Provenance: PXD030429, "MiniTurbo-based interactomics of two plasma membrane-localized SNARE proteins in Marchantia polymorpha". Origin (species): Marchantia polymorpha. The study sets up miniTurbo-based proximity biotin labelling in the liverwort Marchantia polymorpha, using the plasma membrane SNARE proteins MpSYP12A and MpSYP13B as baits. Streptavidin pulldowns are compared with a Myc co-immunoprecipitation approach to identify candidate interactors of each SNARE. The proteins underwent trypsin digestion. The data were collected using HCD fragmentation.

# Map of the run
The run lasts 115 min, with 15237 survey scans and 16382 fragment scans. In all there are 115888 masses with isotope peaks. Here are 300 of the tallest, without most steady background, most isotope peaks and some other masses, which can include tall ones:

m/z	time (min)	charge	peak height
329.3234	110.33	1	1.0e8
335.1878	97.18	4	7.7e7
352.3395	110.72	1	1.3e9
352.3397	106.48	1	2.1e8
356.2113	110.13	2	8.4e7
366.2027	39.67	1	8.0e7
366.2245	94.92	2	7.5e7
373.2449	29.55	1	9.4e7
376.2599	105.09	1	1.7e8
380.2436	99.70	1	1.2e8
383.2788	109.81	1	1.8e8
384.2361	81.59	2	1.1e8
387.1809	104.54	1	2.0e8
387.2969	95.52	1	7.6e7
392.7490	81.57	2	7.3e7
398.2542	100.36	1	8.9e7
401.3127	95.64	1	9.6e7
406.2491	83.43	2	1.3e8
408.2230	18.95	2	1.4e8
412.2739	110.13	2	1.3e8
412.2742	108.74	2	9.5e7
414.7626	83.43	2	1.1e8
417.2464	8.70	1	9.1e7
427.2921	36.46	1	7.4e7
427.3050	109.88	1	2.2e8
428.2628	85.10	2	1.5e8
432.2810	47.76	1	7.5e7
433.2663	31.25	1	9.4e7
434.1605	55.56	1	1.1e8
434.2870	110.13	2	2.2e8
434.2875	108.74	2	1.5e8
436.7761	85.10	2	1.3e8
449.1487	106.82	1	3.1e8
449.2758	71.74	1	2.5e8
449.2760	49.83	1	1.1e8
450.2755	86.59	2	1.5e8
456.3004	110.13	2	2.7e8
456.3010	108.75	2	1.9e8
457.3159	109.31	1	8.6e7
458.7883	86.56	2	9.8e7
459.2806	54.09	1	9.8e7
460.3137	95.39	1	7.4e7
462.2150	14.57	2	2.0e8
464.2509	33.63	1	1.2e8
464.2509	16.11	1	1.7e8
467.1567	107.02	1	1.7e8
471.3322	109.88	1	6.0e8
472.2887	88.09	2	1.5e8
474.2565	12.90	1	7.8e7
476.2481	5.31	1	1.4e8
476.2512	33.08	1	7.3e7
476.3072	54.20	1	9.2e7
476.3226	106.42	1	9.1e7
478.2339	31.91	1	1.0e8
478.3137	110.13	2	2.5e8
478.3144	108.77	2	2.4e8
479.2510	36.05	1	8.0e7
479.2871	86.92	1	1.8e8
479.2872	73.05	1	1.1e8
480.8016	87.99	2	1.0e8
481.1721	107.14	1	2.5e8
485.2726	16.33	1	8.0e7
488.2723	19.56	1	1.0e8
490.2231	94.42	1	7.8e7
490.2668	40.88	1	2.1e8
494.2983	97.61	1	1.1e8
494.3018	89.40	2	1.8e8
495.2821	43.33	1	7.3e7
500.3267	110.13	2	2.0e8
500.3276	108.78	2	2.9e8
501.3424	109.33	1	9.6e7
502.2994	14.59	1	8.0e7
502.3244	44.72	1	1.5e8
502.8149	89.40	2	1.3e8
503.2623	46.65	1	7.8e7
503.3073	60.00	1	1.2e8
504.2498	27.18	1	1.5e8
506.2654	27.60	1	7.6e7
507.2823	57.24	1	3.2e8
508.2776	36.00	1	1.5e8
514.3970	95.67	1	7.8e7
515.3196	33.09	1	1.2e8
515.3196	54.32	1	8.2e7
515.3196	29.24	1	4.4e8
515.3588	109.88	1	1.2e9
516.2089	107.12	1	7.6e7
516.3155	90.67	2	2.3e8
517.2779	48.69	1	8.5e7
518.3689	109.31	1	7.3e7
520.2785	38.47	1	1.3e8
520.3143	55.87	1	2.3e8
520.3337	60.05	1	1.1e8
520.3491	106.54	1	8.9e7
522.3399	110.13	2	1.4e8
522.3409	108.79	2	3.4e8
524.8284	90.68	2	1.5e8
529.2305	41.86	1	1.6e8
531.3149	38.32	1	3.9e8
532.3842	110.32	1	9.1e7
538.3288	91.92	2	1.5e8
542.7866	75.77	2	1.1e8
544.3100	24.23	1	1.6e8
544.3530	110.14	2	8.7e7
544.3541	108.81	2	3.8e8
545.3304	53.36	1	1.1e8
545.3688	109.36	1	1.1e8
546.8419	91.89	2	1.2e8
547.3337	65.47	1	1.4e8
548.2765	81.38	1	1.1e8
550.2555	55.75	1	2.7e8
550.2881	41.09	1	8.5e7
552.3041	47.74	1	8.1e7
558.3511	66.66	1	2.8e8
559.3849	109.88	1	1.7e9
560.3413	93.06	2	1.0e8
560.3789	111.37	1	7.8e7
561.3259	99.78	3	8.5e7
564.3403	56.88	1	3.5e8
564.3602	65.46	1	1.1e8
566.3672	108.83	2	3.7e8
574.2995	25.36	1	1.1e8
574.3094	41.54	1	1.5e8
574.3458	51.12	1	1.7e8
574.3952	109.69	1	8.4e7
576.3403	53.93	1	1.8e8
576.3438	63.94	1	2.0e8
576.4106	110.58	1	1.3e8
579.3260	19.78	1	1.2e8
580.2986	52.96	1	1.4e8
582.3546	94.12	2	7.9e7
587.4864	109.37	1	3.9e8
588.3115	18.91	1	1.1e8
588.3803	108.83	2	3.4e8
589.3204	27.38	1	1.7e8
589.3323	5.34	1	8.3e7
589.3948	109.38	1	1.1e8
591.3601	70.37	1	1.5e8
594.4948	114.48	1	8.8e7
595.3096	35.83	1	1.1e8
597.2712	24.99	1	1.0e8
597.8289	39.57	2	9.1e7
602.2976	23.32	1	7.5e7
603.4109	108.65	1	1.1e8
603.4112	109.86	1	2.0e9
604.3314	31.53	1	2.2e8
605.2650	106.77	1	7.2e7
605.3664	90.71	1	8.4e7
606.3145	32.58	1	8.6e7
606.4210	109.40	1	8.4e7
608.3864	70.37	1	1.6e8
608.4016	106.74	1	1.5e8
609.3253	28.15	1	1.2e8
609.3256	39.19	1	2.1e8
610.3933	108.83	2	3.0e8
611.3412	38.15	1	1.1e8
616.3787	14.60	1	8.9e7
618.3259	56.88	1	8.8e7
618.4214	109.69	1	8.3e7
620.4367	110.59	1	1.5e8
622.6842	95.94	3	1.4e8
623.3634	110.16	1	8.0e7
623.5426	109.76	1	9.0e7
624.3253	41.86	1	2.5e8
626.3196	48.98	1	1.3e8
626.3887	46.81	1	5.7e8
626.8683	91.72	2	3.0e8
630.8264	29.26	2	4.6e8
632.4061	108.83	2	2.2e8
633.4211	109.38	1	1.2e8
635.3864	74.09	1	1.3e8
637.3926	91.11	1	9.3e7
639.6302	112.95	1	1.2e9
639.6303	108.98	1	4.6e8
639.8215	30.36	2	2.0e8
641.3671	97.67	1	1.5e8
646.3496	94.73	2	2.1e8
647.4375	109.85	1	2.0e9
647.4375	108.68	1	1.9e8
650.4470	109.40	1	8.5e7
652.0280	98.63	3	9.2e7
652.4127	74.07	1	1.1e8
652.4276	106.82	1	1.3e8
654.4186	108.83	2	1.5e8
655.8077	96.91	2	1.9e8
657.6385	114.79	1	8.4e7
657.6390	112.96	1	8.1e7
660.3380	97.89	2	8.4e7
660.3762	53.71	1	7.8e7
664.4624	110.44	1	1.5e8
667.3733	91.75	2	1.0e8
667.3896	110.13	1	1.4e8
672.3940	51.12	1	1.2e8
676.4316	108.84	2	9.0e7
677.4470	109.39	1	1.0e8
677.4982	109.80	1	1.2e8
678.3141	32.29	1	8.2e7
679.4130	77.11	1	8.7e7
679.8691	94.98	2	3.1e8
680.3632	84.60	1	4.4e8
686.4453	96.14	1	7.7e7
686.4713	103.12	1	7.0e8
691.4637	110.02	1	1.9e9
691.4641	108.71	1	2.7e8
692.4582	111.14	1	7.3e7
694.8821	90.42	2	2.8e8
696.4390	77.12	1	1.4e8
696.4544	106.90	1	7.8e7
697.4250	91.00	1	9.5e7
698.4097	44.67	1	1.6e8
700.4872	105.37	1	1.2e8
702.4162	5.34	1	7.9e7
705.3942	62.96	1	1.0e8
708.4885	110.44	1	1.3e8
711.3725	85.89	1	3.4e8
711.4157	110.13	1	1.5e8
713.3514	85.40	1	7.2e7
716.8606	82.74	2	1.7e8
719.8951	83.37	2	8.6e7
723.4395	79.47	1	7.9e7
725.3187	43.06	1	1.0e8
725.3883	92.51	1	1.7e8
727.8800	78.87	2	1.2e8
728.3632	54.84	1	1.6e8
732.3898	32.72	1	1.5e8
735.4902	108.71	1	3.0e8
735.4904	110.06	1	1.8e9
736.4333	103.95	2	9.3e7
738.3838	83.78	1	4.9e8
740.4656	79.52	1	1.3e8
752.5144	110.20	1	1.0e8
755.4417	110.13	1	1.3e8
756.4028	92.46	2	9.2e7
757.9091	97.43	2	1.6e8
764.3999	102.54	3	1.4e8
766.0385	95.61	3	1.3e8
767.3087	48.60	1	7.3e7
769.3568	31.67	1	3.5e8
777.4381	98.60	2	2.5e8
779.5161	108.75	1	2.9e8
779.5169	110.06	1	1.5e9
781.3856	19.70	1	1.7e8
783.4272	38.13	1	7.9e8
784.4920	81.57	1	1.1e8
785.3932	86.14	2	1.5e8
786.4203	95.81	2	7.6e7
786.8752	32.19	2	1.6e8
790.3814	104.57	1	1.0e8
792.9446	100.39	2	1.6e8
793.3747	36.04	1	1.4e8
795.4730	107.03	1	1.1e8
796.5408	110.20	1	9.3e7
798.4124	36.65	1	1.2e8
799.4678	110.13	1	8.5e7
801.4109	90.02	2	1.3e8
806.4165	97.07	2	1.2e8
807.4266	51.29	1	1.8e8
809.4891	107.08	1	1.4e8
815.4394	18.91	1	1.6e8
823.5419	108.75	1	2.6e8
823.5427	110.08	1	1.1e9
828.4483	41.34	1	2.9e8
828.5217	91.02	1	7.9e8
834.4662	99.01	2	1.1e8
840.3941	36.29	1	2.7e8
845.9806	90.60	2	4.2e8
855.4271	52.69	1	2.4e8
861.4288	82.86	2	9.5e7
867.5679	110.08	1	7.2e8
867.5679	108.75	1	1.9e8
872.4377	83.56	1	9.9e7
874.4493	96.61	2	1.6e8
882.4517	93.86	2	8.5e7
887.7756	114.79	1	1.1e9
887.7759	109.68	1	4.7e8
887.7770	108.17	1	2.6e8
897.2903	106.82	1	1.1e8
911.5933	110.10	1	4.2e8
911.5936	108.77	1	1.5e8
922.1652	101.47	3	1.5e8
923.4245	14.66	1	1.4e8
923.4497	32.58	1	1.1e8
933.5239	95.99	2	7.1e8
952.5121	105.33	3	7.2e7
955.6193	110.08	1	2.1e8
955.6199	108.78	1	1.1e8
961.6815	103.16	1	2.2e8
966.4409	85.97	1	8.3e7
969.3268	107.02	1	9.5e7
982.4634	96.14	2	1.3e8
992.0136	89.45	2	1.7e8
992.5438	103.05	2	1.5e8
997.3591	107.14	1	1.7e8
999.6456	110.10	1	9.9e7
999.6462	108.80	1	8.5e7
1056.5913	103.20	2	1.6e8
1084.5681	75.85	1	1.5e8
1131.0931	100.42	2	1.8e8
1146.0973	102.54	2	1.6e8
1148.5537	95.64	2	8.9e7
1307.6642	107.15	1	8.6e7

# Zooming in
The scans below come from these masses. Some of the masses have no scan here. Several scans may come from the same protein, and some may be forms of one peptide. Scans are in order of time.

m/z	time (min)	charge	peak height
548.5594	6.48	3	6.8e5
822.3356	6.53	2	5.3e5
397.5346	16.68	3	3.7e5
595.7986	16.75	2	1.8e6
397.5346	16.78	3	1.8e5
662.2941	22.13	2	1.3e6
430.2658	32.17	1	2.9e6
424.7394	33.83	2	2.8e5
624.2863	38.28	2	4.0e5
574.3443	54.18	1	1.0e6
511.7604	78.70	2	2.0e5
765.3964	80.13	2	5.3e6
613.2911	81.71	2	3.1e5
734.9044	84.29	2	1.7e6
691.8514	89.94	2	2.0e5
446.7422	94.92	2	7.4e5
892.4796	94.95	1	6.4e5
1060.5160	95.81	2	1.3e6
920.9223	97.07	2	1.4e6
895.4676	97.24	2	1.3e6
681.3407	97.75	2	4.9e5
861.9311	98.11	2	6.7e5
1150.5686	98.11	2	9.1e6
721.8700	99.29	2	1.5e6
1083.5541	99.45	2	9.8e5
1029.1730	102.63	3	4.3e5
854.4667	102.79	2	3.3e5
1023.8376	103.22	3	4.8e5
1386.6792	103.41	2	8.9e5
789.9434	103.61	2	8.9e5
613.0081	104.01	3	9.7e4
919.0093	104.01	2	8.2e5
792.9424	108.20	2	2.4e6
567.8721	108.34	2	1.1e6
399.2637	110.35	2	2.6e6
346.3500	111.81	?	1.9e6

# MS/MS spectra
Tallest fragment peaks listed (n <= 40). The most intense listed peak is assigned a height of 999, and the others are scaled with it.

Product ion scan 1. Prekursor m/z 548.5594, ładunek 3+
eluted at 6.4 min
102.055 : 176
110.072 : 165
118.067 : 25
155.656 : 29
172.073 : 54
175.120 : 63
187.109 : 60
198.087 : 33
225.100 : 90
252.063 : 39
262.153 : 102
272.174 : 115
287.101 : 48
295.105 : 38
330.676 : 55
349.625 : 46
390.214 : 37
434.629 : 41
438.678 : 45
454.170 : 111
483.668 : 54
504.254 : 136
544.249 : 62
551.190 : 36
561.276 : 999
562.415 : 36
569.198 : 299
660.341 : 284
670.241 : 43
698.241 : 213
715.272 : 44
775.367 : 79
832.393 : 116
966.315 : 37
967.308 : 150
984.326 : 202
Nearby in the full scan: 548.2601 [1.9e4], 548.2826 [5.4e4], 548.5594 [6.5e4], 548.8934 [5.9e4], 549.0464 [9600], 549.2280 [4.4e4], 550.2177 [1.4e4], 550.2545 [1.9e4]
Annotation:
ion	m/z
y1+	175.120
y2+	262.153
y3+	390.214
y4+	504.254
y5+	561.276
y6+	660.341
y6++	330.676
y7+	775.367
y8+	832.393
b2+	225.100
b4+	454.170
b5+	569.198
b6+	698.241
b6++	349.625
b9+	984.326
y5-NH3+	544.249
b5-H2O+	551.190
b9-H2O+	966.315
b9-NH3+	967.308
b9-H2O++	483.668
a6+	670.241
int NG	172.073
int NGD	287.101
immonium E	102.055
immonium H	110.072
Top hit: HSDNDENGDVGNQSR
Conf.: 0.99
Source protein: dynamin GTPase (AXG93_1838s1110, A0A176WGT2)

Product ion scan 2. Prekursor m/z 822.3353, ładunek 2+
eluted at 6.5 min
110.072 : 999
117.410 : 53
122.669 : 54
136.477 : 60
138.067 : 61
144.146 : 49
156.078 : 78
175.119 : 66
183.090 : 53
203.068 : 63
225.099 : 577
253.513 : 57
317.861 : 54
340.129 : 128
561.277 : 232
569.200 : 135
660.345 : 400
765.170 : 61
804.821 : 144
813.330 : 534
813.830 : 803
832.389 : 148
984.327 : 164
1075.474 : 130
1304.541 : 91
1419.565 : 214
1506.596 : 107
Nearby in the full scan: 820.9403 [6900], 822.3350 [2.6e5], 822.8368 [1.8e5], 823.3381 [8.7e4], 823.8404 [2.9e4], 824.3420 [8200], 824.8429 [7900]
The same neutral mass as scan 1, at another charge and at about the same time. The peaks in common include scan 1's b2+, b5+, b9+, y1+, y5+, y6+ and y8+.
Annotation:
ion	m/z
y1+	175.119
y5+	561.277
y6+	660.345
y8+	832.389
y10+	1075.474
y12+	1304.541
y13+	1419.565
y14+	1506.596
b2+	225.099
b3+	340.129
b5+	569.200
b9+	984.327
precursor-H2O++	813.330
precursor-NH3++	813.830
int SD	203.068
immonium H	110.072
Top hit: HSDNDENGDVGNQSR
Conf.: 0.99
Source protein: dynamin GTPase (AXG93_1838s1110, A0A176WGT2)

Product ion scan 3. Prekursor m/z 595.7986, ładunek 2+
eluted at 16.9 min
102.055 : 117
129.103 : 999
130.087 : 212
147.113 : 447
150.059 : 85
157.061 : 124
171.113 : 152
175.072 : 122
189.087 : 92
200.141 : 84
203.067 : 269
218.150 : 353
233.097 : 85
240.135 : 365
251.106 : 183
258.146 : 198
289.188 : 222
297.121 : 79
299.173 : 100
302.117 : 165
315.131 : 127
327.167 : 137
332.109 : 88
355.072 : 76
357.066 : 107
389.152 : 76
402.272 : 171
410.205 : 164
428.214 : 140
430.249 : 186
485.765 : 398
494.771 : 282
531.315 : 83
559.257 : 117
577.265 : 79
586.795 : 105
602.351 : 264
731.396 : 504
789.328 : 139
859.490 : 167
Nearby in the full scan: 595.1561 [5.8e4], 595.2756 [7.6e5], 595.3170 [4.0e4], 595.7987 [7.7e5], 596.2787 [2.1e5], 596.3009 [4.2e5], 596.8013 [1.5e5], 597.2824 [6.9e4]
Annotation:
ion	m/z
y1+	147.113
y2+	218.150
y3+	289.188
y4+	402.272
y5+	531.315
y6+	602.351
y7+	731.396
y8+	859.490
y8++	430.249
y9++	494.771
b2+	203.067
b3+	332.109
b7+	789.328
y1-H2O+	129.103
y1-NH3+	130.087
y2-H2O+	200.141
y9-H2O++	485.765
a2+	175.072
precursor-H2O++	586.795
int EK-H2O	240.135
int EK	258.146
immonium E	102.055
Top hit: SDEKEAELAAK
Conf.: 0.99
Source protein: C3H1-type domain-containing protein (AXG93_2446s1180, A0A176W9I8)

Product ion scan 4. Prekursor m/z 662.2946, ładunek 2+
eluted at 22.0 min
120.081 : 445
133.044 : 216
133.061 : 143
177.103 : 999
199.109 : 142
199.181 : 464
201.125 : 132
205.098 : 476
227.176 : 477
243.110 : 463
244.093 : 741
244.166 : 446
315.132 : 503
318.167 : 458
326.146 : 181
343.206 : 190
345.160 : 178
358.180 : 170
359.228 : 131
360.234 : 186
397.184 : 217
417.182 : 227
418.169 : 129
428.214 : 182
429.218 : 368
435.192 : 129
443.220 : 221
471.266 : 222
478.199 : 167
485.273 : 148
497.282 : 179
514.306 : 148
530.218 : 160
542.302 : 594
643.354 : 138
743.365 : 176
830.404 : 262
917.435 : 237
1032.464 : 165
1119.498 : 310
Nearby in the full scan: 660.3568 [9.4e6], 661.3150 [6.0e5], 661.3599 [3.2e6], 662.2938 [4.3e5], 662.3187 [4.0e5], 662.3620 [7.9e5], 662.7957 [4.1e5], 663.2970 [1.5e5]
Annotation:
ion	m/z
y2+	244.166
y5+	485.273
y8+	743.365
y9+	830.404
y10+	917.435
y11+	1032.464
y12+	1119.498
b2+	205.098
a2+	177.103
int NGPG	326.146
immonium F	120.081
Top hit: GFSDSSSNGPGSPK
Conf.: 0.99
Source protein: dynamin GTPase (AXG93_1838s1110, A0A176WGT2)

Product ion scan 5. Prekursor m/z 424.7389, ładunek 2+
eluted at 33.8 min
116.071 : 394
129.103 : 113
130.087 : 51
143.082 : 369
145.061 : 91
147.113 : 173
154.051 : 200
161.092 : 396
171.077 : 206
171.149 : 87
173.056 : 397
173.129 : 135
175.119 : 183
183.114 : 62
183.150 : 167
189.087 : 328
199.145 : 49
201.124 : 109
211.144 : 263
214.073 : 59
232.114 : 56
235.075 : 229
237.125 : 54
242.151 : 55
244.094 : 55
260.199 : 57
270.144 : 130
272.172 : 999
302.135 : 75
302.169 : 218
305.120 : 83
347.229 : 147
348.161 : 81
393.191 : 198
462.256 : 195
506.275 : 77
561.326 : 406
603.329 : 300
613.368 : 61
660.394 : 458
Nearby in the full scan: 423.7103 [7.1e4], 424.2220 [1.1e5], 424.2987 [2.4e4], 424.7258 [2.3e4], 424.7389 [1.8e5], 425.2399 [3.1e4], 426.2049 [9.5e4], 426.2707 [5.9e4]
Annotation:
ion	m/z
y1+	147.113
y2+	260.199
y3+	347.229
y4+	462.256
y5+	561.326
y6+	660.394
b2+	189.087
y1-H2O+	129.103
y1-NH3+	130.087
b2-H2O+	171.077
b3-H2O+	270.144
a2+	161.092
int VDS	302.135
Top hit: STVVDSLK
Conf.: 0.99
Source protein: Glycine cleavage system H protein (AXG93_1356s1060, A0A176WRY6)

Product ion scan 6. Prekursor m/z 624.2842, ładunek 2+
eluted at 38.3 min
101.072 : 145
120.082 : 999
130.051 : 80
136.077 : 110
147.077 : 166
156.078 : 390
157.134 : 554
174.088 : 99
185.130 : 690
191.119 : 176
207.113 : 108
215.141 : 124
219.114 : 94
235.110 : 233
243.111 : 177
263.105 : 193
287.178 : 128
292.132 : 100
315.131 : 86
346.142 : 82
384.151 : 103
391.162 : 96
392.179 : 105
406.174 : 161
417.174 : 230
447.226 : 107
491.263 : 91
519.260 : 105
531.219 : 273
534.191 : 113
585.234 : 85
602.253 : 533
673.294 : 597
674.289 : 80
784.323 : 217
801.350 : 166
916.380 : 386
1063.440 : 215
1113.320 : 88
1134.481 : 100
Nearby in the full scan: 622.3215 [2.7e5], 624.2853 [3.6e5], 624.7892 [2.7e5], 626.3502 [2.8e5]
Annotation:
ion	m/z
y1+	156.078
y2+	243.111
y4+	417.174
y5+	531.219
y6+	602.253
y7+	673.294
y8+	801.350
y9+	916.380
y10+	1063.440
y11+	1134.481
b2+	185.130
b4+	447.226
y6-NH3+	585.234
y8-NH3+	784.323
y8-H2O++	392.179
a2+	157.134
int AF-CO	191.119
int AF	219.114
int FD-CO	235.110
int FD	263.105
int DQA	315.131
int FDQ	391.162
immonium Q	101.072
immonium F	120.082
Top hit: LAFDQAANSSSH
Conf.: 0.99
Source protein: dynamin GTPase (AXG93_1838s1110, A0A176WGT2)

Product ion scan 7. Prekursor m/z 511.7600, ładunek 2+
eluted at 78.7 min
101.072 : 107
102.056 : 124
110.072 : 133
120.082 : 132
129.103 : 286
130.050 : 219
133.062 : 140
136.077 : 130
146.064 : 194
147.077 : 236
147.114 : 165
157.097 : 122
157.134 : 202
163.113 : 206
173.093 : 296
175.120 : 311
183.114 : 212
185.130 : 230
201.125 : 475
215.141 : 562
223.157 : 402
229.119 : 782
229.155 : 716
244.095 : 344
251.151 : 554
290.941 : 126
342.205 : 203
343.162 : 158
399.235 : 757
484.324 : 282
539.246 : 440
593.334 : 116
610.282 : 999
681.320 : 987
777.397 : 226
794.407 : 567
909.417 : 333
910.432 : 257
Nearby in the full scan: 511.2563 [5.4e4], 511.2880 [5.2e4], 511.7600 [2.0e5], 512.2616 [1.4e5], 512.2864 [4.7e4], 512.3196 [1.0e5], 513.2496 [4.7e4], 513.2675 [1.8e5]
Annotation: nothing assigned
Top hit: not identified

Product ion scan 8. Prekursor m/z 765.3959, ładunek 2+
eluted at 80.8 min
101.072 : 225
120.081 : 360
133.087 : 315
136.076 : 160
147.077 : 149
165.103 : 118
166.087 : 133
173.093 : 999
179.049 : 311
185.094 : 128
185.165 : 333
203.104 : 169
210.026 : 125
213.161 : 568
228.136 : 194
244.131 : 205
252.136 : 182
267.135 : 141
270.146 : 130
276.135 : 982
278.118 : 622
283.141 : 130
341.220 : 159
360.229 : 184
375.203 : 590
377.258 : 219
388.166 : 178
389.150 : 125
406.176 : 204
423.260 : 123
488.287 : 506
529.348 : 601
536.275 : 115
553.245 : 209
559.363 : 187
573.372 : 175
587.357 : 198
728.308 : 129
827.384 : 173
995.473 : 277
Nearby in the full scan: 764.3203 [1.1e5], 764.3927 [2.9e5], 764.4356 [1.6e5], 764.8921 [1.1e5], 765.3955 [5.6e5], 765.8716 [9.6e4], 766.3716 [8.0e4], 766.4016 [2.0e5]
Annotation: nothing assigned
Top hit: none found

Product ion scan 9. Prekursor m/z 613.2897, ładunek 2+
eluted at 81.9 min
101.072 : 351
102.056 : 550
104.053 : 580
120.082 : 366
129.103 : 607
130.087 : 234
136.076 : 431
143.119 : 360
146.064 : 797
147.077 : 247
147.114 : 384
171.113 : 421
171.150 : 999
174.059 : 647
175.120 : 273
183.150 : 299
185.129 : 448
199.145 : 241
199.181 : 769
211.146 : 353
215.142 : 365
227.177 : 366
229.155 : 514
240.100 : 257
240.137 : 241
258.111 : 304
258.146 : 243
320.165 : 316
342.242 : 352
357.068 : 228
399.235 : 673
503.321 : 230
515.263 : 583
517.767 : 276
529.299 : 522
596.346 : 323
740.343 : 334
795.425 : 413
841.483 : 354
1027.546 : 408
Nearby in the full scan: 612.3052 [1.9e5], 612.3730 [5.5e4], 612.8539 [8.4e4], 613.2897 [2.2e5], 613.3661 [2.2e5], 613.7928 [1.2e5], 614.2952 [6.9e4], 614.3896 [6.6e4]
Annotation:
ion	m/z
y1+	147.114
y4+	503.321
y6+	795.425
b1+	174.059
y1-H2O+	129.103
y1-NH3+	130.087
y2-H2O+	258.146
y8-H2O++	517.767
a1+	146.064
immonium Q	101.072
immonium E	102.056
immonium M	104.053
immonium Y	136.076
Top hit: [+42.0106]-MEQYEKVEK
Conf.: 0.98
Source protein: cyclin-dependent kinase (AXG93_1027s1100, A0A176W1S0)

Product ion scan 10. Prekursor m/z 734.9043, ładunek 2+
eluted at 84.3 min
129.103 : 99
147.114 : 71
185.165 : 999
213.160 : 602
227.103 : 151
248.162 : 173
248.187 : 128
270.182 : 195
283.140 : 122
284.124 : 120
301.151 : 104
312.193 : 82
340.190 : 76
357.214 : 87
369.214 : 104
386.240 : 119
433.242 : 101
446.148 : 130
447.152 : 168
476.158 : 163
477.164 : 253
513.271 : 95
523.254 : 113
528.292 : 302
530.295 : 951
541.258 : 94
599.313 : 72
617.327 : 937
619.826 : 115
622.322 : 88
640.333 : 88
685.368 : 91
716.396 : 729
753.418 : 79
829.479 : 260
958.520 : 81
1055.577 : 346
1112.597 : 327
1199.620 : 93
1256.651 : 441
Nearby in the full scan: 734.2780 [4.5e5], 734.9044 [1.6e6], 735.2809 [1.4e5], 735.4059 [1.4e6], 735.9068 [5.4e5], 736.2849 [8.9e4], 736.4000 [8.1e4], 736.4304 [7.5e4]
Annotation:
ion	m/z
y1+	147.114
y2+	248.162
y4+	433.242
y5+	530.295
y6+	617.327
y7+	716.396
y8+	829.479
y9+	958.520
y10+	1055.577
y10++	528.292
y11+	1112.597
y12+	1199.620
y13+	1256.651
y14++	685.368
b2+	213.160
b3+	270.182
b4+	357.214
b7+	640.333
b8+	753.418
y1-H2O+	129.103
y5-NH3+	513.271
y6-H2O+	599.313
y13-H2O++	619.826
b7-H2O+	622.322
a2+	185.165
int PE	227.103
int PGQ	283.140
int GPE	284.124
int PEI	340.190
Top hit: VLGSGPEIVSPGQTK
Conf.: 0.99
Source protein: ZZ-type domain-containing protein (AXG93_1962s1510, A0A176WEE7)

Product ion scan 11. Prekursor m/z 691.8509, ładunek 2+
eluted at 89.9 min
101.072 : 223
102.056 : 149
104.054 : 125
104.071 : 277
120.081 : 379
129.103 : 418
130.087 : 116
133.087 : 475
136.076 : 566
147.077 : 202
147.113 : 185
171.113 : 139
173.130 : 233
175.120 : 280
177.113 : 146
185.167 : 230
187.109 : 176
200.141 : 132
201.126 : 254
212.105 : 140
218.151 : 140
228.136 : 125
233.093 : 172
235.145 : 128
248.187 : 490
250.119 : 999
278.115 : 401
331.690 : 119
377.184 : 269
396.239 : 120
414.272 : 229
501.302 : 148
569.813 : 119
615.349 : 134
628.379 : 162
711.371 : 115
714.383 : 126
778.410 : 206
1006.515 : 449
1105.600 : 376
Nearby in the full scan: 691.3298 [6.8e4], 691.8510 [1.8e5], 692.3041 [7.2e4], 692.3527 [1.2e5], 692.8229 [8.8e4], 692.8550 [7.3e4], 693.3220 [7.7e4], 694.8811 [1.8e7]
Annotation:
ion	m/z
y1+	147.113
y2+	218.151
y4+	414.272
y5+	501.302
y6+	615.349
y7+	778.410
y9+	1006.515
y10+	1105.600
b2+	278.115
b3+	377.184
y1-H2O+	129.103
y1-NH3+	130.087
y2-H2O+	200.141
y2-NH3+	201.126
a2+	250.119
int VA	171.113
immonium Y	136.076
Top hit: NYVDLYNSPVAK
Conf.: 0.99
Source protein: Uncharacterized protein (Mp_3g21360, A0AAF6B377)

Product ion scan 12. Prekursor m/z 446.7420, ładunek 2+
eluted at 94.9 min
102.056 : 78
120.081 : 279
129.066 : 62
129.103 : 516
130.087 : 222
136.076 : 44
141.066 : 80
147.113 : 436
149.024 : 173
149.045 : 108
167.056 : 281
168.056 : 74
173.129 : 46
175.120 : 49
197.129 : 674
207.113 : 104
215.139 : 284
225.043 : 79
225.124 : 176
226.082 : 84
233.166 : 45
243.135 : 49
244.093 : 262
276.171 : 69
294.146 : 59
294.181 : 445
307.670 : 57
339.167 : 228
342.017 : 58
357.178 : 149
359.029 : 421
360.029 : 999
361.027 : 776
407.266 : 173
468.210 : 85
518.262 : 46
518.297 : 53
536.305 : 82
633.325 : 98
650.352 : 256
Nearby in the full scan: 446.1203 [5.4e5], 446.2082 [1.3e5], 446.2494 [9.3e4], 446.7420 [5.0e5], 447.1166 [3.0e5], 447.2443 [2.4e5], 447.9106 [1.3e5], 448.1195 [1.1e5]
Annotation:
ion	m/z
y1+	147.113
y2+	294.181
y3+	407.266
y4+	536.305
y5+	650.352
b2+	243.135
b3+	357.178
y1-H2O+	129.103
y1-NH3+	130.087
y2-H2O+	276.171
y4-H2O+	518.297
y5-NH3+	633.325
b2-H2O+	225.124
b3-H2O+	339.167
b4-H2O+	468.210
a1+	102.056
a2+	215.139
immonium F	120.081
Top hit: ELNELFK
Conf.: 0.99
Source protein: C3H1-type domain-containing protein (AXG93_2446s1180, A0A176W9I8)

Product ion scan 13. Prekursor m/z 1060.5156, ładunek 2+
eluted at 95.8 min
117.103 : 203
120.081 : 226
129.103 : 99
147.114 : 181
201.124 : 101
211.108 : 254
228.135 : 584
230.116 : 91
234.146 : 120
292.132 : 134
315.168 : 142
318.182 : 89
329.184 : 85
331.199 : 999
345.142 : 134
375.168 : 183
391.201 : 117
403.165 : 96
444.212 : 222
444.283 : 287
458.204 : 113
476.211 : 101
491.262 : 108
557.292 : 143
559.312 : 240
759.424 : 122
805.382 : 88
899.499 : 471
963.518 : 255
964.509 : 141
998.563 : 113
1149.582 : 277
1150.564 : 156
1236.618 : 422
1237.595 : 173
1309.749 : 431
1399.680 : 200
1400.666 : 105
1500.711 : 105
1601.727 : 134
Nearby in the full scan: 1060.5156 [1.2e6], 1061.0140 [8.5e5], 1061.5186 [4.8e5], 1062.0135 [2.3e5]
Annotation:
ion	m/z
y1+	147.114
y2+	234.146
y3+	331.199
y4+	444.283
y5+	559.312
y7+	759.424
y9+	963.518
y11+	1149.582
y12+	1236.618
y13+	1399.680
b2+	228.135
b3+	315.168
y1-H2O+	129.103
b2-NH3+	211.108
int TV	201.124
int SGF	292.132
immonium F	120.081
Top hit: VQSGFTTYSGEGFTVDLPSK
Conf.: 0.99
Source protein: 23 kDa subunit of oxygen evolving system of photosystem II (AXG93_509s1060, A0A176W9F6)

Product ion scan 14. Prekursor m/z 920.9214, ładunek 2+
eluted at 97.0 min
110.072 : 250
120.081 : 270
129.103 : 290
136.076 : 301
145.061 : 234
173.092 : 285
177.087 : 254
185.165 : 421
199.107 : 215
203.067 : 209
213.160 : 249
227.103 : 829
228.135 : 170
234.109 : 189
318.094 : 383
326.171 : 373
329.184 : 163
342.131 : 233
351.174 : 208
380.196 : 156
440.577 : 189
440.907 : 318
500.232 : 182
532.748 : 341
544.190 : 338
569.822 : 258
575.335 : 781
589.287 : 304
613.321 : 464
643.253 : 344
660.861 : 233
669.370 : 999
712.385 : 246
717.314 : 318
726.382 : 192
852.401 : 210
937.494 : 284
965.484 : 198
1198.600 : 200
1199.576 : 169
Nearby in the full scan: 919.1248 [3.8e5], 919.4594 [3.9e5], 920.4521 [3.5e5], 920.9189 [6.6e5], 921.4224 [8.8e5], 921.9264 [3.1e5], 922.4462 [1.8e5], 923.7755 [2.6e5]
Annotation:
ion	m/z
y2+	177.087
y3+	234.109
y7+	726.382
y11+	1198.600
b2+	203.067
b3+	318.094
b5+	544.190
b6+	643.253
y4-H2O+	329.184
int PEV	326.171
int DPE	342.131
int IHE	380.196
immonium H	110.072
Top hit: SDDPEVC[+57.0215]AQIHEIIGSA
Conf.: 0.90
Source protein: Coatomer subunit gamma (AXG93_2839s1150, A0A176VDS9)

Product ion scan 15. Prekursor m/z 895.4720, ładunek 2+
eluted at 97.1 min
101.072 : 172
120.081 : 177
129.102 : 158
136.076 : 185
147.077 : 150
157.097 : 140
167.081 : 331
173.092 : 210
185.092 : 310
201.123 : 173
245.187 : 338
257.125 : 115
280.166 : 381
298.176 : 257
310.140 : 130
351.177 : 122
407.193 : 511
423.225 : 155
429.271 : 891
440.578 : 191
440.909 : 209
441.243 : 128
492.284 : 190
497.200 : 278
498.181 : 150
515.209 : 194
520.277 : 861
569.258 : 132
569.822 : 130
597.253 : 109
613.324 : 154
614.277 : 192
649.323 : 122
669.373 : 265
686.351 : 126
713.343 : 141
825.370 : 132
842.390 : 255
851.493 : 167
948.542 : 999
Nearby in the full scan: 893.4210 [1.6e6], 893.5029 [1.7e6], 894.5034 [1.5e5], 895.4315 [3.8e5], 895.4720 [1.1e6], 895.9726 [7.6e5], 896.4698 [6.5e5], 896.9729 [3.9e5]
Annotation:
ion	m/z
y2+	245.187
y4+	429.271
y8+	851.493
y9+	948.542
b5+	515.209
b6+	614.277
b7+	713.343
b8+	842.390
b5-H2O+	497.200
b5-NH3+	498.181
b6-NH3+	597.253
b8-NH3+	825.370
int IPS-H2O	280.166
int IPS	298.176
int PPD	310.140
int PPPD	407.193
int VEPP	423.225
int PPPDI	520.277
Top hit: EGDNVVVEPPPDIPSLL
Conf.: 0.90
Source protein: PCI domain-containing protein (AXG93_900s1060, A0A176W226)

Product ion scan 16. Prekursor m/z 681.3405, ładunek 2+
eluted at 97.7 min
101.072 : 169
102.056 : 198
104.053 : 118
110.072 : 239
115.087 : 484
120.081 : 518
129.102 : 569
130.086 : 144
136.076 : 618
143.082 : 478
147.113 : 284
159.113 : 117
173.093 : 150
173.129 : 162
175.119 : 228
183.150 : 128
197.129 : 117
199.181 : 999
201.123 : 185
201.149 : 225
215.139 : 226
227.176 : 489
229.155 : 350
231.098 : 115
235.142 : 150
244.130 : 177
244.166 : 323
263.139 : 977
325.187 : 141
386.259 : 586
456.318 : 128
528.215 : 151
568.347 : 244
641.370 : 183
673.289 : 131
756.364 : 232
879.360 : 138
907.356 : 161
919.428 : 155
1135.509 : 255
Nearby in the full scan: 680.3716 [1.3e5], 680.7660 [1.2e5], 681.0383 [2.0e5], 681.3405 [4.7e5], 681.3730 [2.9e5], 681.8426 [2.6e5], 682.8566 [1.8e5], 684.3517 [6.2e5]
Annotation:
ion	m/z
y2+	229.155
y7+	756.364
y8+	919.428
y10+	1135.509
b2+	227.176
a2+	199.181
immonium E	102.056
immonium H	110.072
immonium F	120.081
immonium Y	136.076
Top hit: ILTDYGFEGHPL
Conf.: 0.75
Competing matches: something else (0.25)
Source protein: NADH dehydrogenase [ubiquinone] iron-sulfur protein 3 (NAD9, P34944), if the peptide is right

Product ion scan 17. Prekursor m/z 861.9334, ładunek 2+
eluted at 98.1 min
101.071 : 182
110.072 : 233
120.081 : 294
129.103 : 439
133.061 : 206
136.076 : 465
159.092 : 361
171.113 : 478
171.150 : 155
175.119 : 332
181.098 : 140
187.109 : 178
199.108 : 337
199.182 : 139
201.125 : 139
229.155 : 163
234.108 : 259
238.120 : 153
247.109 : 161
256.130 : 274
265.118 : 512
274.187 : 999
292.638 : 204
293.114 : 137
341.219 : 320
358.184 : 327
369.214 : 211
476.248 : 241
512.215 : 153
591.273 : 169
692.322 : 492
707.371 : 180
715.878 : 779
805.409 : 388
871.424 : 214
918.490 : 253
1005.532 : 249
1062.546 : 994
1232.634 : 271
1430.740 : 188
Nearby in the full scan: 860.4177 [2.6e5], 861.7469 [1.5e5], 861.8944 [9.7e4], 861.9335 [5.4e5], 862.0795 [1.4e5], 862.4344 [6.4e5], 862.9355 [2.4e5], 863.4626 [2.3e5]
Annotation:
ion	m/z
y1+	175.119
y2+	274.187
y4+	476.248
y5+	591.273
y6+	692.322
y7+	805.409
y8+	918.490
y9+	1005.532
y10+	1062.546
y12+	1232.634
y14+	1430.740
y14++	715.878
b2+	293.114
y14-NH3++	707.371
a2+	265.118
int GL	171.113
int PT-H2O	181.098
int PT	199.108
int SL	201.125
int PTG-H2O	238.120
int PTG	256.130
int PTGL	369.214
immonium Y	136.076
Top hit: EYPTGLGSLLTDSDVR
Conf.: 0.99
Source protein: ZZ-type domain-containing protein (AXG93_1962s1510, A0A176WEE7)

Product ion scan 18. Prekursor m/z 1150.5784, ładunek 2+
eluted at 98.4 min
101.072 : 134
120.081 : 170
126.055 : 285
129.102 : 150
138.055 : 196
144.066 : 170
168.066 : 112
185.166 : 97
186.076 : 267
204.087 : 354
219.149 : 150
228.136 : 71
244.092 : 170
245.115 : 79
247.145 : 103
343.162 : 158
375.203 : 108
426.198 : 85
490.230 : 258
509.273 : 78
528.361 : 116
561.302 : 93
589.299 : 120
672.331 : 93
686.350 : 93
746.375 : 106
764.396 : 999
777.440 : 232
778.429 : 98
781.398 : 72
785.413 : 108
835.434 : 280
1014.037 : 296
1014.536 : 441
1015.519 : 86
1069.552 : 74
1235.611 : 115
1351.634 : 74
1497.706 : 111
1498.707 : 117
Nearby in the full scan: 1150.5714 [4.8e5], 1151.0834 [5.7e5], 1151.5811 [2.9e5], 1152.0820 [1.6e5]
Annotation:
ion	m/z
y4+	509.273
y7+	764.396
y8+	835.434
b2+	247.145
b3+	375.203
b4+	490.230
b5+	589.299
y1-H2O+	129.102
b6-H2O+	672.331
b7-H2O+	785.413
a2+	219.149
a5+	561.302
int VQ	228.136
int QD	244.092
int VQD	343.162
immonium Q	101.072
immonium F	120.081
Top hit: FVQDVTIFDGTELAPGTNFTK
Conf.: 0.90
Source protein: ZZ-type domain-containing protein (AXG93_1962s1510, A0A176WEE7)

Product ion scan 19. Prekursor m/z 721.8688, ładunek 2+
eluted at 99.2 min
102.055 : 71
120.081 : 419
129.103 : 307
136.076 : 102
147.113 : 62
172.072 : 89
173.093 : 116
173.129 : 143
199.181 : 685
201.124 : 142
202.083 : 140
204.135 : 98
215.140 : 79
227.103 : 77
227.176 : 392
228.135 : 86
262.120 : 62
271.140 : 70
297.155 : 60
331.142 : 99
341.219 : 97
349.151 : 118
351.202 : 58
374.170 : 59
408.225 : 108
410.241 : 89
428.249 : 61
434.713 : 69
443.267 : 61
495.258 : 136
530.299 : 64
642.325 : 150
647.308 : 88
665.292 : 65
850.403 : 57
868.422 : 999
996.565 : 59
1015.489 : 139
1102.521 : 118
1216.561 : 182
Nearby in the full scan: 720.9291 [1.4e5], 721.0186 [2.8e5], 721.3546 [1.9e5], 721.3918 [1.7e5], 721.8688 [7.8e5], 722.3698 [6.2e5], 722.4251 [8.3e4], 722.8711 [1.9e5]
Annotation:
ion	m/z
y1+	147.113
y2+	204.135
y3+	351.202
y4+	408.225
y5+	495.258
y6+	642.325
y8+	868.422
y8++	434.713
y9+	1015.489
y10+	1102.521
y11+	1216.561
b2+	227.176
b3+	341.219
b4+	428.249
y1-H2O+	129.103
y8-H2O+	850.403
b4-H2O+	410.241
a2+	199.181
int NS	202.083
int PE	227.103
int LN	228.135
int GFG	262.120
int NSF-H2O	331.142
int NSF	349.151
int FPE	374.170
int PEFSGF	665.292
immonium E	102.055
immonium F	120.081
Top hit: LLNSFPEFSGFGK
Conf.: 0.99
Source protein: Coatomer subunit gamma (AXG93_2839s1150, A0A176VDS9)

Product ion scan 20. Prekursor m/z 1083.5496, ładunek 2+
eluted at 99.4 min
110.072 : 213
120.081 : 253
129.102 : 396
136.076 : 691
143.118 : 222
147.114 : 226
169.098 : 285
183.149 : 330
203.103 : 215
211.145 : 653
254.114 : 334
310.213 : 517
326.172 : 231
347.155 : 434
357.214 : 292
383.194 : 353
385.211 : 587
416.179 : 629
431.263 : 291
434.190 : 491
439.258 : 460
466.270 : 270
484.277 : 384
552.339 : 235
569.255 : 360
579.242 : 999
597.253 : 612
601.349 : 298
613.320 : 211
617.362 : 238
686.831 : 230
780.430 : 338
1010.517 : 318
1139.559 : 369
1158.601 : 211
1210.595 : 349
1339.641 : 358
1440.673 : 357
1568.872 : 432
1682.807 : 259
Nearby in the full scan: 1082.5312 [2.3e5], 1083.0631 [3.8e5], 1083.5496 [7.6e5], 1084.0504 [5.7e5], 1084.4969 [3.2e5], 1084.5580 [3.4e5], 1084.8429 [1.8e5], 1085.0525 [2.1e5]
Annotation:
ion	m/z
y1+	147.114
y4+	431.263
y6+	617.362
y7+	780.430
y9+	1010.517
y10+	1139.559
y11+	1210.595
y12+	1339.641
y13+	1440.673
y15+	1682.807
b4+	385.211
b5+	484.277
b6+	613.320
y1-H2O+	129.102
b3-H2O+	254.114
b5-H2O+	466.270
a4+	357.214
int PLV	310.213
int PLVE	439.258
int PLVEL	552.339
immonium Y	136.076
Top hit: SSPLVELTEAETEYSVNAVK
Conf.: 0.99
Source protein: Coatomer subunit gamma (AXG93_2839s1150, A0A176VDS9)

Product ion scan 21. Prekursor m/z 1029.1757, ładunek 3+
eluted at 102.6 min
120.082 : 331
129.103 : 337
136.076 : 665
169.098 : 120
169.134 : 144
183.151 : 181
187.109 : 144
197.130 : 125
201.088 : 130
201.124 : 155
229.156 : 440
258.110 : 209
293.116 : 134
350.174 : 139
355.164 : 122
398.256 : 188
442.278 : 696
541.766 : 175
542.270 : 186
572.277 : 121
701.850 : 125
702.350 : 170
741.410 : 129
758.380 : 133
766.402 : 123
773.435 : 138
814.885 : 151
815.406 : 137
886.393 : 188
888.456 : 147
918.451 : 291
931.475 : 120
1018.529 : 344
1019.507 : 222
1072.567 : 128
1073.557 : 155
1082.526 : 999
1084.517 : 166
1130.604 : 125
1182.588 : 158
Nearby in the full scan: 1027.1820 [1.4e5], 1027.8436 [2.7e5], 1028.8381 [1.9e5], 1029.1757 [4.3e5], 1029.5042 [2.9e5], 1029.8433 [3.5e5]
Annotation:
ion	m/z
y8+	886.393
y10+	1082.526
y10++	541.766
b8+	931.475
b13++	701.850
b14++	758.380
y1-H2O+	129.103
b7-NH3+	815.406
immonium F	120.082
y10++ M+1	542.270
b13++ M+1	702.350
Top hit: IKEEQGFVAEAAELMQEVPVETFGAM[+15.9949]SK selected as M+1
Conf.: 0.55
Competing matches: something else (0.45)
Source protein: PCI domain-containing protein (AXG93_900s1060, A0A176W226), if the peptide is right

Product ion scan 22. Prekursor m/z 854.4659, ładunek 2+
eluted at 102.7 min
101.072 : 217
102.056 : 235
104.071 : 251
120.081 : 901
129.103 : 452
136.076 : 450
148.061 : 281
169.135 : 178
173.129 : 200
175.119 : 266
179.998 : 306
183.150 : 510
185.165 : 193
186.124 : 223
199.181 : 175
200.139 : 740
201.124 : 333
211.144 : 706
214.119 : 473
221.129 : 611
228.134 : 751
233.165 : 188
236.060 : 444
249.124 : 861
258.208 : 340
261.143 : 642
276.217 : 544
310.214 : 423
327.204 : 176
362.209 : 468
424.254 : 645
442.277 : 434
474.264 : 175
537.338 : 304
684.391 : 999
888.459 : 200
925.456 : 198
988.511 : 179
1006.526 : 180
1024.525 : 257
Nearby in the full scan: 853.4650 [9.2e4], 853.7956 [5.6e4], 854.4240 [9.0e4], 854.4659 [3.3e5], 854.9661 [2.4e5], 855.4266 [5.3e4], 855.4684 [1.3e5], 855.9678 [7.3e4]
Annotation:
ion	m/z
y1+	148.061
y2+	261.143
y4+	474.264
y6+	684.391
b2+	249.124
b3+	362.209
b8+	925.456
b9+	1024.525
b9-H2O+	1006.526
a2+	221.129
int VPL	310.214
int LVN	327.204
int PLVN	424.254
int PLVNL	537.338
immonium E	102.056
immonium F	120.081
Top hit: TFLFTSLDVPLVNLE
Conf.: 0.99
Source protein: Coatomer subunit gamma (AXG93_2839s1150, A0A176VDS9)

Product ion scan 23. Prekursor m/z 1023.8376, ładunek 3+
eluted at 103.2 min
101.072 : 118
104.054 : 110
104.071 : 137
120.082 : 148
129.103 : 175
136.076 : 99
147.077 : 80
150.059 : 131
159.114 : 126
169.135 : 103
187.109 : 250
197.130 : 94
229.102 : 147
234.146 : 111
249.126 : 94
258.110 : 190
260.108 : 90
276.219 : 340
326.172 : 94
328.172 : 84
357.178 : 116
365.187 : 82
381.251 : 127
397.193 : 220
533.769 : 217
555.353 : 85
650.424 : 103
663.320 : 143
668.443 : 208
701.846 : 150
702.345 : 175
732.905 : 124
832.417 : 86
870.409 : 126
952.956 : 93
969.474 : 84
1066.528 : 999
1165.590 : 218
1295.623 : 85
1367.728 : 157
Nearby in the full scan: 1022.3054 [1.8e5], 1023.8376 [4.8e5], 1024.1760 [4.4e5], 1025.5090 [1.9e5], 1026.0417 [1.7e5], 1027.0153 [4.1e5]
Annotation:
ion	m/z
y2+	234.146
y3+	365.187
y8+	870.409
y9+	969.474
y10+	1066.528
y10++	533.769
y11+	1165.590
b7+	832.417
b13++	701.846
y1-H2O+	129.103
int GAM	260.108
int EVP	326.172
int QEV	357.178
immonium Q	101.072
immonium M	104.054
immonium F	120.082
b13++ M+1	702.345
Top hit: IKEEQGFVAEAAELMQEVPVETFGAMSK selected as M+1
Conf.: 0.85
Competing matches: something else (0.15)
Source protein: PCI domain-containing protein (AXG93_900s1060, A0A176W226)

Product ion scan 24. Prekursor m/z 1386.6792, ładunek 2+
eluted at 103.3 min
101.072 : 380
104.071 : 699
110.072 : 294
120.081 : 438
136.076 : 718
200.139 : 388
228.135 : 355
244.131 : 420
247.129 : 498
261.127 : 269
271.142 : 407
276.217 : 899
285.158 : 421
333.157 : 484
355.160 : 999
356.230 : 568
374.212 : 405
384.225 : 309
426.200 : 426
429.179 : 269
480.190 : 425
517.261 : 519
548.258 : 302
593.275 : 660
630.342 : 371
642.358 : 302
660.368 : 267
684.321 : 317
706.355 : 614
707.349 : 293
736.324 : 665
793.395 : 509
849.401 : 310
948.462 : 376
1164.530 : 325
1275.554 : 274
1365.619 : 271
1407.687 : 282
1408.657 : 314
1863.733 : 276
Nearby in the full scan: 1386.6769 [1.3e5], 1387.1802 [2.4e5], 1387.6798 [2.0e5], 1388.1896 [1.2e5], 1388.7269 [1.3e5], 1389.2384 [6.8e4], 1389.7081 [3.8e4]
Annotation: nothing assigned
Top hit: no reliable match

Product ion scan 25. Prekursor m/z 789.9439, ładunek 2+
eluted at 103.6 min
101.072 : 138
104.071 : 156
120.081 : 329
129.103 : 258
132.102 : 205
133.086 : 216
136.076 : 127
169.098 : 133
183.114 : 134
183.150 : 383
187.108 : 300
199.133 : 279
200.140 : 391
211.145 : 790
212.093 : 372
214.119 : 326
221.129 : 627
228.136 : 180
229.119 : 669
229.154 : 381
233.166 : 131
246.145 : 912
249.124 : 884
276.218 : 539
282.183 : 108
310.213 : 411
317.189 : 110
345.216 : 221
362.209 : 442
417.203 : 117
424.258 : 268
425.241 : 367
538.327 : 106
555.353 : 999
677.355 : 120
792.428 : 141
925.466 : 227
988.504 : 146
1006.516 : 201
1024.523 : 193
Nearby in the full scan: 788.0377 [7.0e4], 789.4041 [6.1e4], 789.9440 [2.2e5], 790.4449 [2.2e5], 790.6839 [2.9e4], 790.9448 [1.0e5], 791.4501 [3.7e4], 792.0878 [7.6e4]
Compared with scan 22, this peptide measures about 129.04 Da lighter. The peaks in common include that scan's b2+, b3+ and b8+. Shifted by that mass: scan 22's y2+ to 132.102 (y1+ here), y4+ to 345.216 (y3+ here), y6+ to 555.353 (y5+ here).
Annotation:
ion	m/z
y1+	132.102
y2+	246.145
y3+	345.216
y5+	555.353
b2+	249.124
b3+	362.209
b8+	925.466
y2-H2O+	228.136
y2-NH3+	229.119
y5-NH3+	538.327
b7-H2O+	792.428
b9-H2O+	1006.516
a2+	221.129
int PL-CO	183.150
int PL	211.145
int VN	214.119
int VPL	310.213
int PLVN	424.258
int LDVP	425.241
immonium F	120.081
Top hit: TFLFTSLDVPLVNL
Conf.: 0.99
Source protein: Coatomer subunit gamma (AXG93_2839s1150, A0A176VDS9)

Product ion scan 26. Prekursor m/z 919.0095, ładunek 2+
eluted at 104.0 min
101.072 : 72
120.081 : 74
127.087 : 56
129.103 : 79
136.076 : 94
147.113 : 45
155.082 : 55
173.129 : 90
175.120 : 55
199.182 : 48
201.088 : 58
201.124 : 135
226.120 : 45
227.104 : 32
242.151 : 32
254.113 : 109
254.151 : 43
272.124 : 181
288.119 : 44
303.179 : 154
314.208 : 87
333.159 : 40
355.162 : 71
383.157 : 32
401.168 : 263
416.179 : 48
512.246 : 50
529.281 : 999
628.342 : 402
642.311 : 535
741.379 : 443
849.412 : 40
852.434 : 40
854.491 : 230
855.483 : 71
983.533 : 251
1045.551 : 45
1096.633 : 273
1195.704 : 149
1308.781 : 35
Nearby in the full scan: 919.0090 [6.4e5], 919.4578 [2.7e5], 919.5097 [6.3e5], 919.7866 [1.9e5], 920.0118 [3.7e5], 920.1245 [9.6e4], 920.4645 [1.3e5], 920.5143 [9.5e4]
Annotation:
ion	m/z
y1+	175.120
y2+	303.179
y4+	529.281
y5+	628.342
y9+	1096.633
y10+	1195.704
y11+	1308.781
b2+	201.088
b3+	272.124
b4+	401.168
b6+	642.311
b7+	741.379
y4-NH3+	512.246
b3-H2O+	254.113
b4-H2O+	383.157
int PE	227.104
int QL	242.151
int SAE	288.119
int PEQ	355.162
int SAEQ	416.179
immonium Q	101.072
Top hit: [+42.0106]-ASAEQLVLELIVPEQR
Conf.: 0.99
Source protein: Uncharacterized protein (Mp_7g18270, A0AAF6C119)

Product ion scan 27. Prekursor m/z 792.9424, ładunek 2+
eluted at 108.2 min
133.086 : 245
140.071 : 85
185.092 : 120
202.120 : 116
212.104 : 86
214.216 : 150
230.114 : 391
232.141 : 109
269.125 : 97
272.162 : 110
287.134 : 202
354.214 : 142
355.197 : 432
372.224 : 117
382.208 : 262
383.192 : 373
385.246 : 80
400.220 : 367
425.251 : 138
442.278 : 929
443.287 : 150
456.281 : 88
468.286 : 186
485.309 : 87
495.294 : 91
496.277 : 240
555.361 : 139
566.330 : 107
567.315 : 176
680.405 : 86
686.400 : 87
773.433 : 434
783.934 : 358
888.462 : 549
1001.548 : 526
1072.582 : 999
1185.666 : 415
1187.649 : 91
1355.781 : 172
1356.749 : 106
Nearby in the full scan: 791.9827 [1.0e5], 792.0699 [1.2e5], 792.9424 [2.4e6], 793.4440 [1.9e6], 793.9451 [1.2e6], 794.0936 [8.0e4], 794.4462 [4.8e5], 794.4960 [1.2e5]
Annotation: nothing assigned
Top hit: unassigned

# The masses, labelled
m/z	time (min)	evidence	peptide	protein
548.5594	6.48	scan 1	HSDNDENGDVGNQSR	dynamin GTPase (A0A176WGT2)
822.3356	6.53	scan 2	HSDNDENGDVGNQSR	dynamin GTPase (A0A176WGT2)
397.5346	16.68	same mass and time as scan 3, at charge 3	SDEKEAELAAK	C3H1-type domain-containing protein (A0A176W9I8)
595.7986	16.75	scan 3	SDEKEAELAAK	C3H1-type domain-containing protein (A0A176W9I8)
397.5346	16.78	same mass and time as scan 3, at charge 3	SDEKEAELAAK	C3H1-type domain-containing protein (A0A176W9I8)
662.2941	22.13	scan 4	GFSDSSSNGPGSPK	dynamin GTPase (A0A176WGT2)
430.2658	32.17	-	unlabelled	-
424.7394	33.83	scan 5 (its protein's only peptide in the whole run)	STVVDSLK	Glycine cleavage system H protein (A0A176WRY6) (rests on one peptide)
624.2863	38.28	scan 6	LAFDQAANSSSH	dynamin GTPase (A0A176WGT2)
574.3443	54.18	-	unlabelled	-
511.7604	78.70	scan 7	unlabelled	-
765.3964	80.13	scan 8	unlabelled	-
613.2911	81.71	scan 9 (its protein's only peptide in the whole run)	[+42.0106]-MEQYEKVEK	cyclin-dependent kinase (A0A176W1S0) (rests on one peptide)
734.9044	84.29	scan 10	VLGSGPEIVSPGQTK	ZZ-type domain-containing protein (A0A176WEE7)
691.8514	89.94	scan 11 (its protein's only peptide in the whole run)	NYVDLYNSPVAK	Uncharacterized protein (A0AAF6B377) (rests on one peptide)
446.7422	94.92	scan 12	ELNELFK	C3H1-type domain-containing protein (A0A176W9I8)
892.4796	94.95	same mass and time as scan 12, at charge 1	ELNELFK	C3H1-type domain-containing protein (A0A176W9I8)
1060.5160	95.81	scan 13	VQSGFTTYSGEGFTVDLPSK	23 kDa subunit of oxygen evolving system of photosystem II (A0A176W9F6)
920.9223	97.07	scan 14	SDDPEVC[+57.0215]AQIHEIIGSA	Coatomer subunit gamma (A0A176VDS9)
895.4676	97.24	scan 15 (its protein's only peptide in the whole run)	EGDNVVVEPPPDIPSLL	PCI domain-containing protein (A0A176W226) (rests on one peptide)
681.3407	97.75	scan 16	ILTDYGFEGHPL (uncertain)	NAD9, if the peptide is right
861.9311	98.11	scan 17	EYPTGLGSLLTDSDVR	ZZ-type domain-containing protein (A0A176WEE7)
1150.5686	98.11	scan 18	FVQDVTIFDGTELAPGTNFTK	ZZ-type domain-containing protein (A0A176WEE7)
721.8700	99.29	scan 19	LLNSFPEFSGFGK	Coatomer subunit gamma (A0A176VDS9)
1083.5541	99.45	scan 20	SSPLVELTEAETEYSVNAVK	Coatomer subunit gamma (A0A176VDS9)
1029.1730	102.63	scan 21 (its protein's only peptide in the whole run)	IKEEQGFVAEAAELMQEVPVETFGAM[+15.9949]SK selected as M+1 (uncertain)	PCI domain-containing protein (A0A176W226), if the peptide is right (rests on one peptide)
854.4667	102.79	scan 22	TFLFTSLDVPLVNLE	Coatomer subunit gamma (A0A176VDS9)
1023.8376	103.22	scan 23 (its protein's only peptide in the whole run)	IKEEQGFVAEAAELMQEVPVETFGAMSK selected as M+1	PCI domain-containing protein (A0A176W226) (rests on one peptide)
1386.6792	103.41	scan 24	unlabelled	-
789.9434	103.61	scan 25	TFLFTSLDVPLVNL	Coatomer subunit gamma (A0A176VDS9)
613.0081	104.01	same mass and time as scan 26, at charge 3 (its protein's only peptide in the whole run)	[+42.0106]-ASAEQLVLELIVPEQR	Uncharacterized protein (A0AAF6C119) (rests on one peptide)
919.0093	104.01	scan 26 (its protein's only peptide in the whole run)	[+42.0106]-ASAEQLVLELIVPEQR	Uncharacterized protein (A0AAF6C119) (rests on one peptide)
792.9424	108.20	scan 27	unlabelled	-
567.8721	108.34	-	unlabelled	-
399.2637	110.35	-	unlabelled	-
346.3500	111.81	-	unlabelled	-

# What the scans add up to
- Scans 1, 2, 4 and 6: 3 peptides of dynamin GTPase (AXG93_1838s1110, A0A176WGT2). These scans cover residues 863-876, 885-896 and 921-935 of its 955 residues.
- Scans 3 and 12: 2 peptides of C3H1-type domain-containing protein (AXG93_2446s1180, A0A176W9I8). These scans cover residues 114-120 and 294-304 of its 411 residues.
- Scans 10, 17 and 18: 3 peptides of ZZ-type domain-containing protein (AXG93_1962s1510, A0A176WEE7). These scans cover residues 372-392 and 543-573 of its 804 residues.
- Scans 14, 19, 20, 22 and 25: 5 peptides of Coatomer subunit gamma (AXG93_2839s1150, A0A176VDS9). These scans cover residues 553-567, 630-642, 646-665 and 875-891 of its 891 residues.
- Scans 15 and 23: 2 peptides of PCI domain-containing protein (AXG93_900s1060, A0A176W226). These scans cover residues 269-296 and 344-360 of its 593 residues. Scan 21 may belong here too.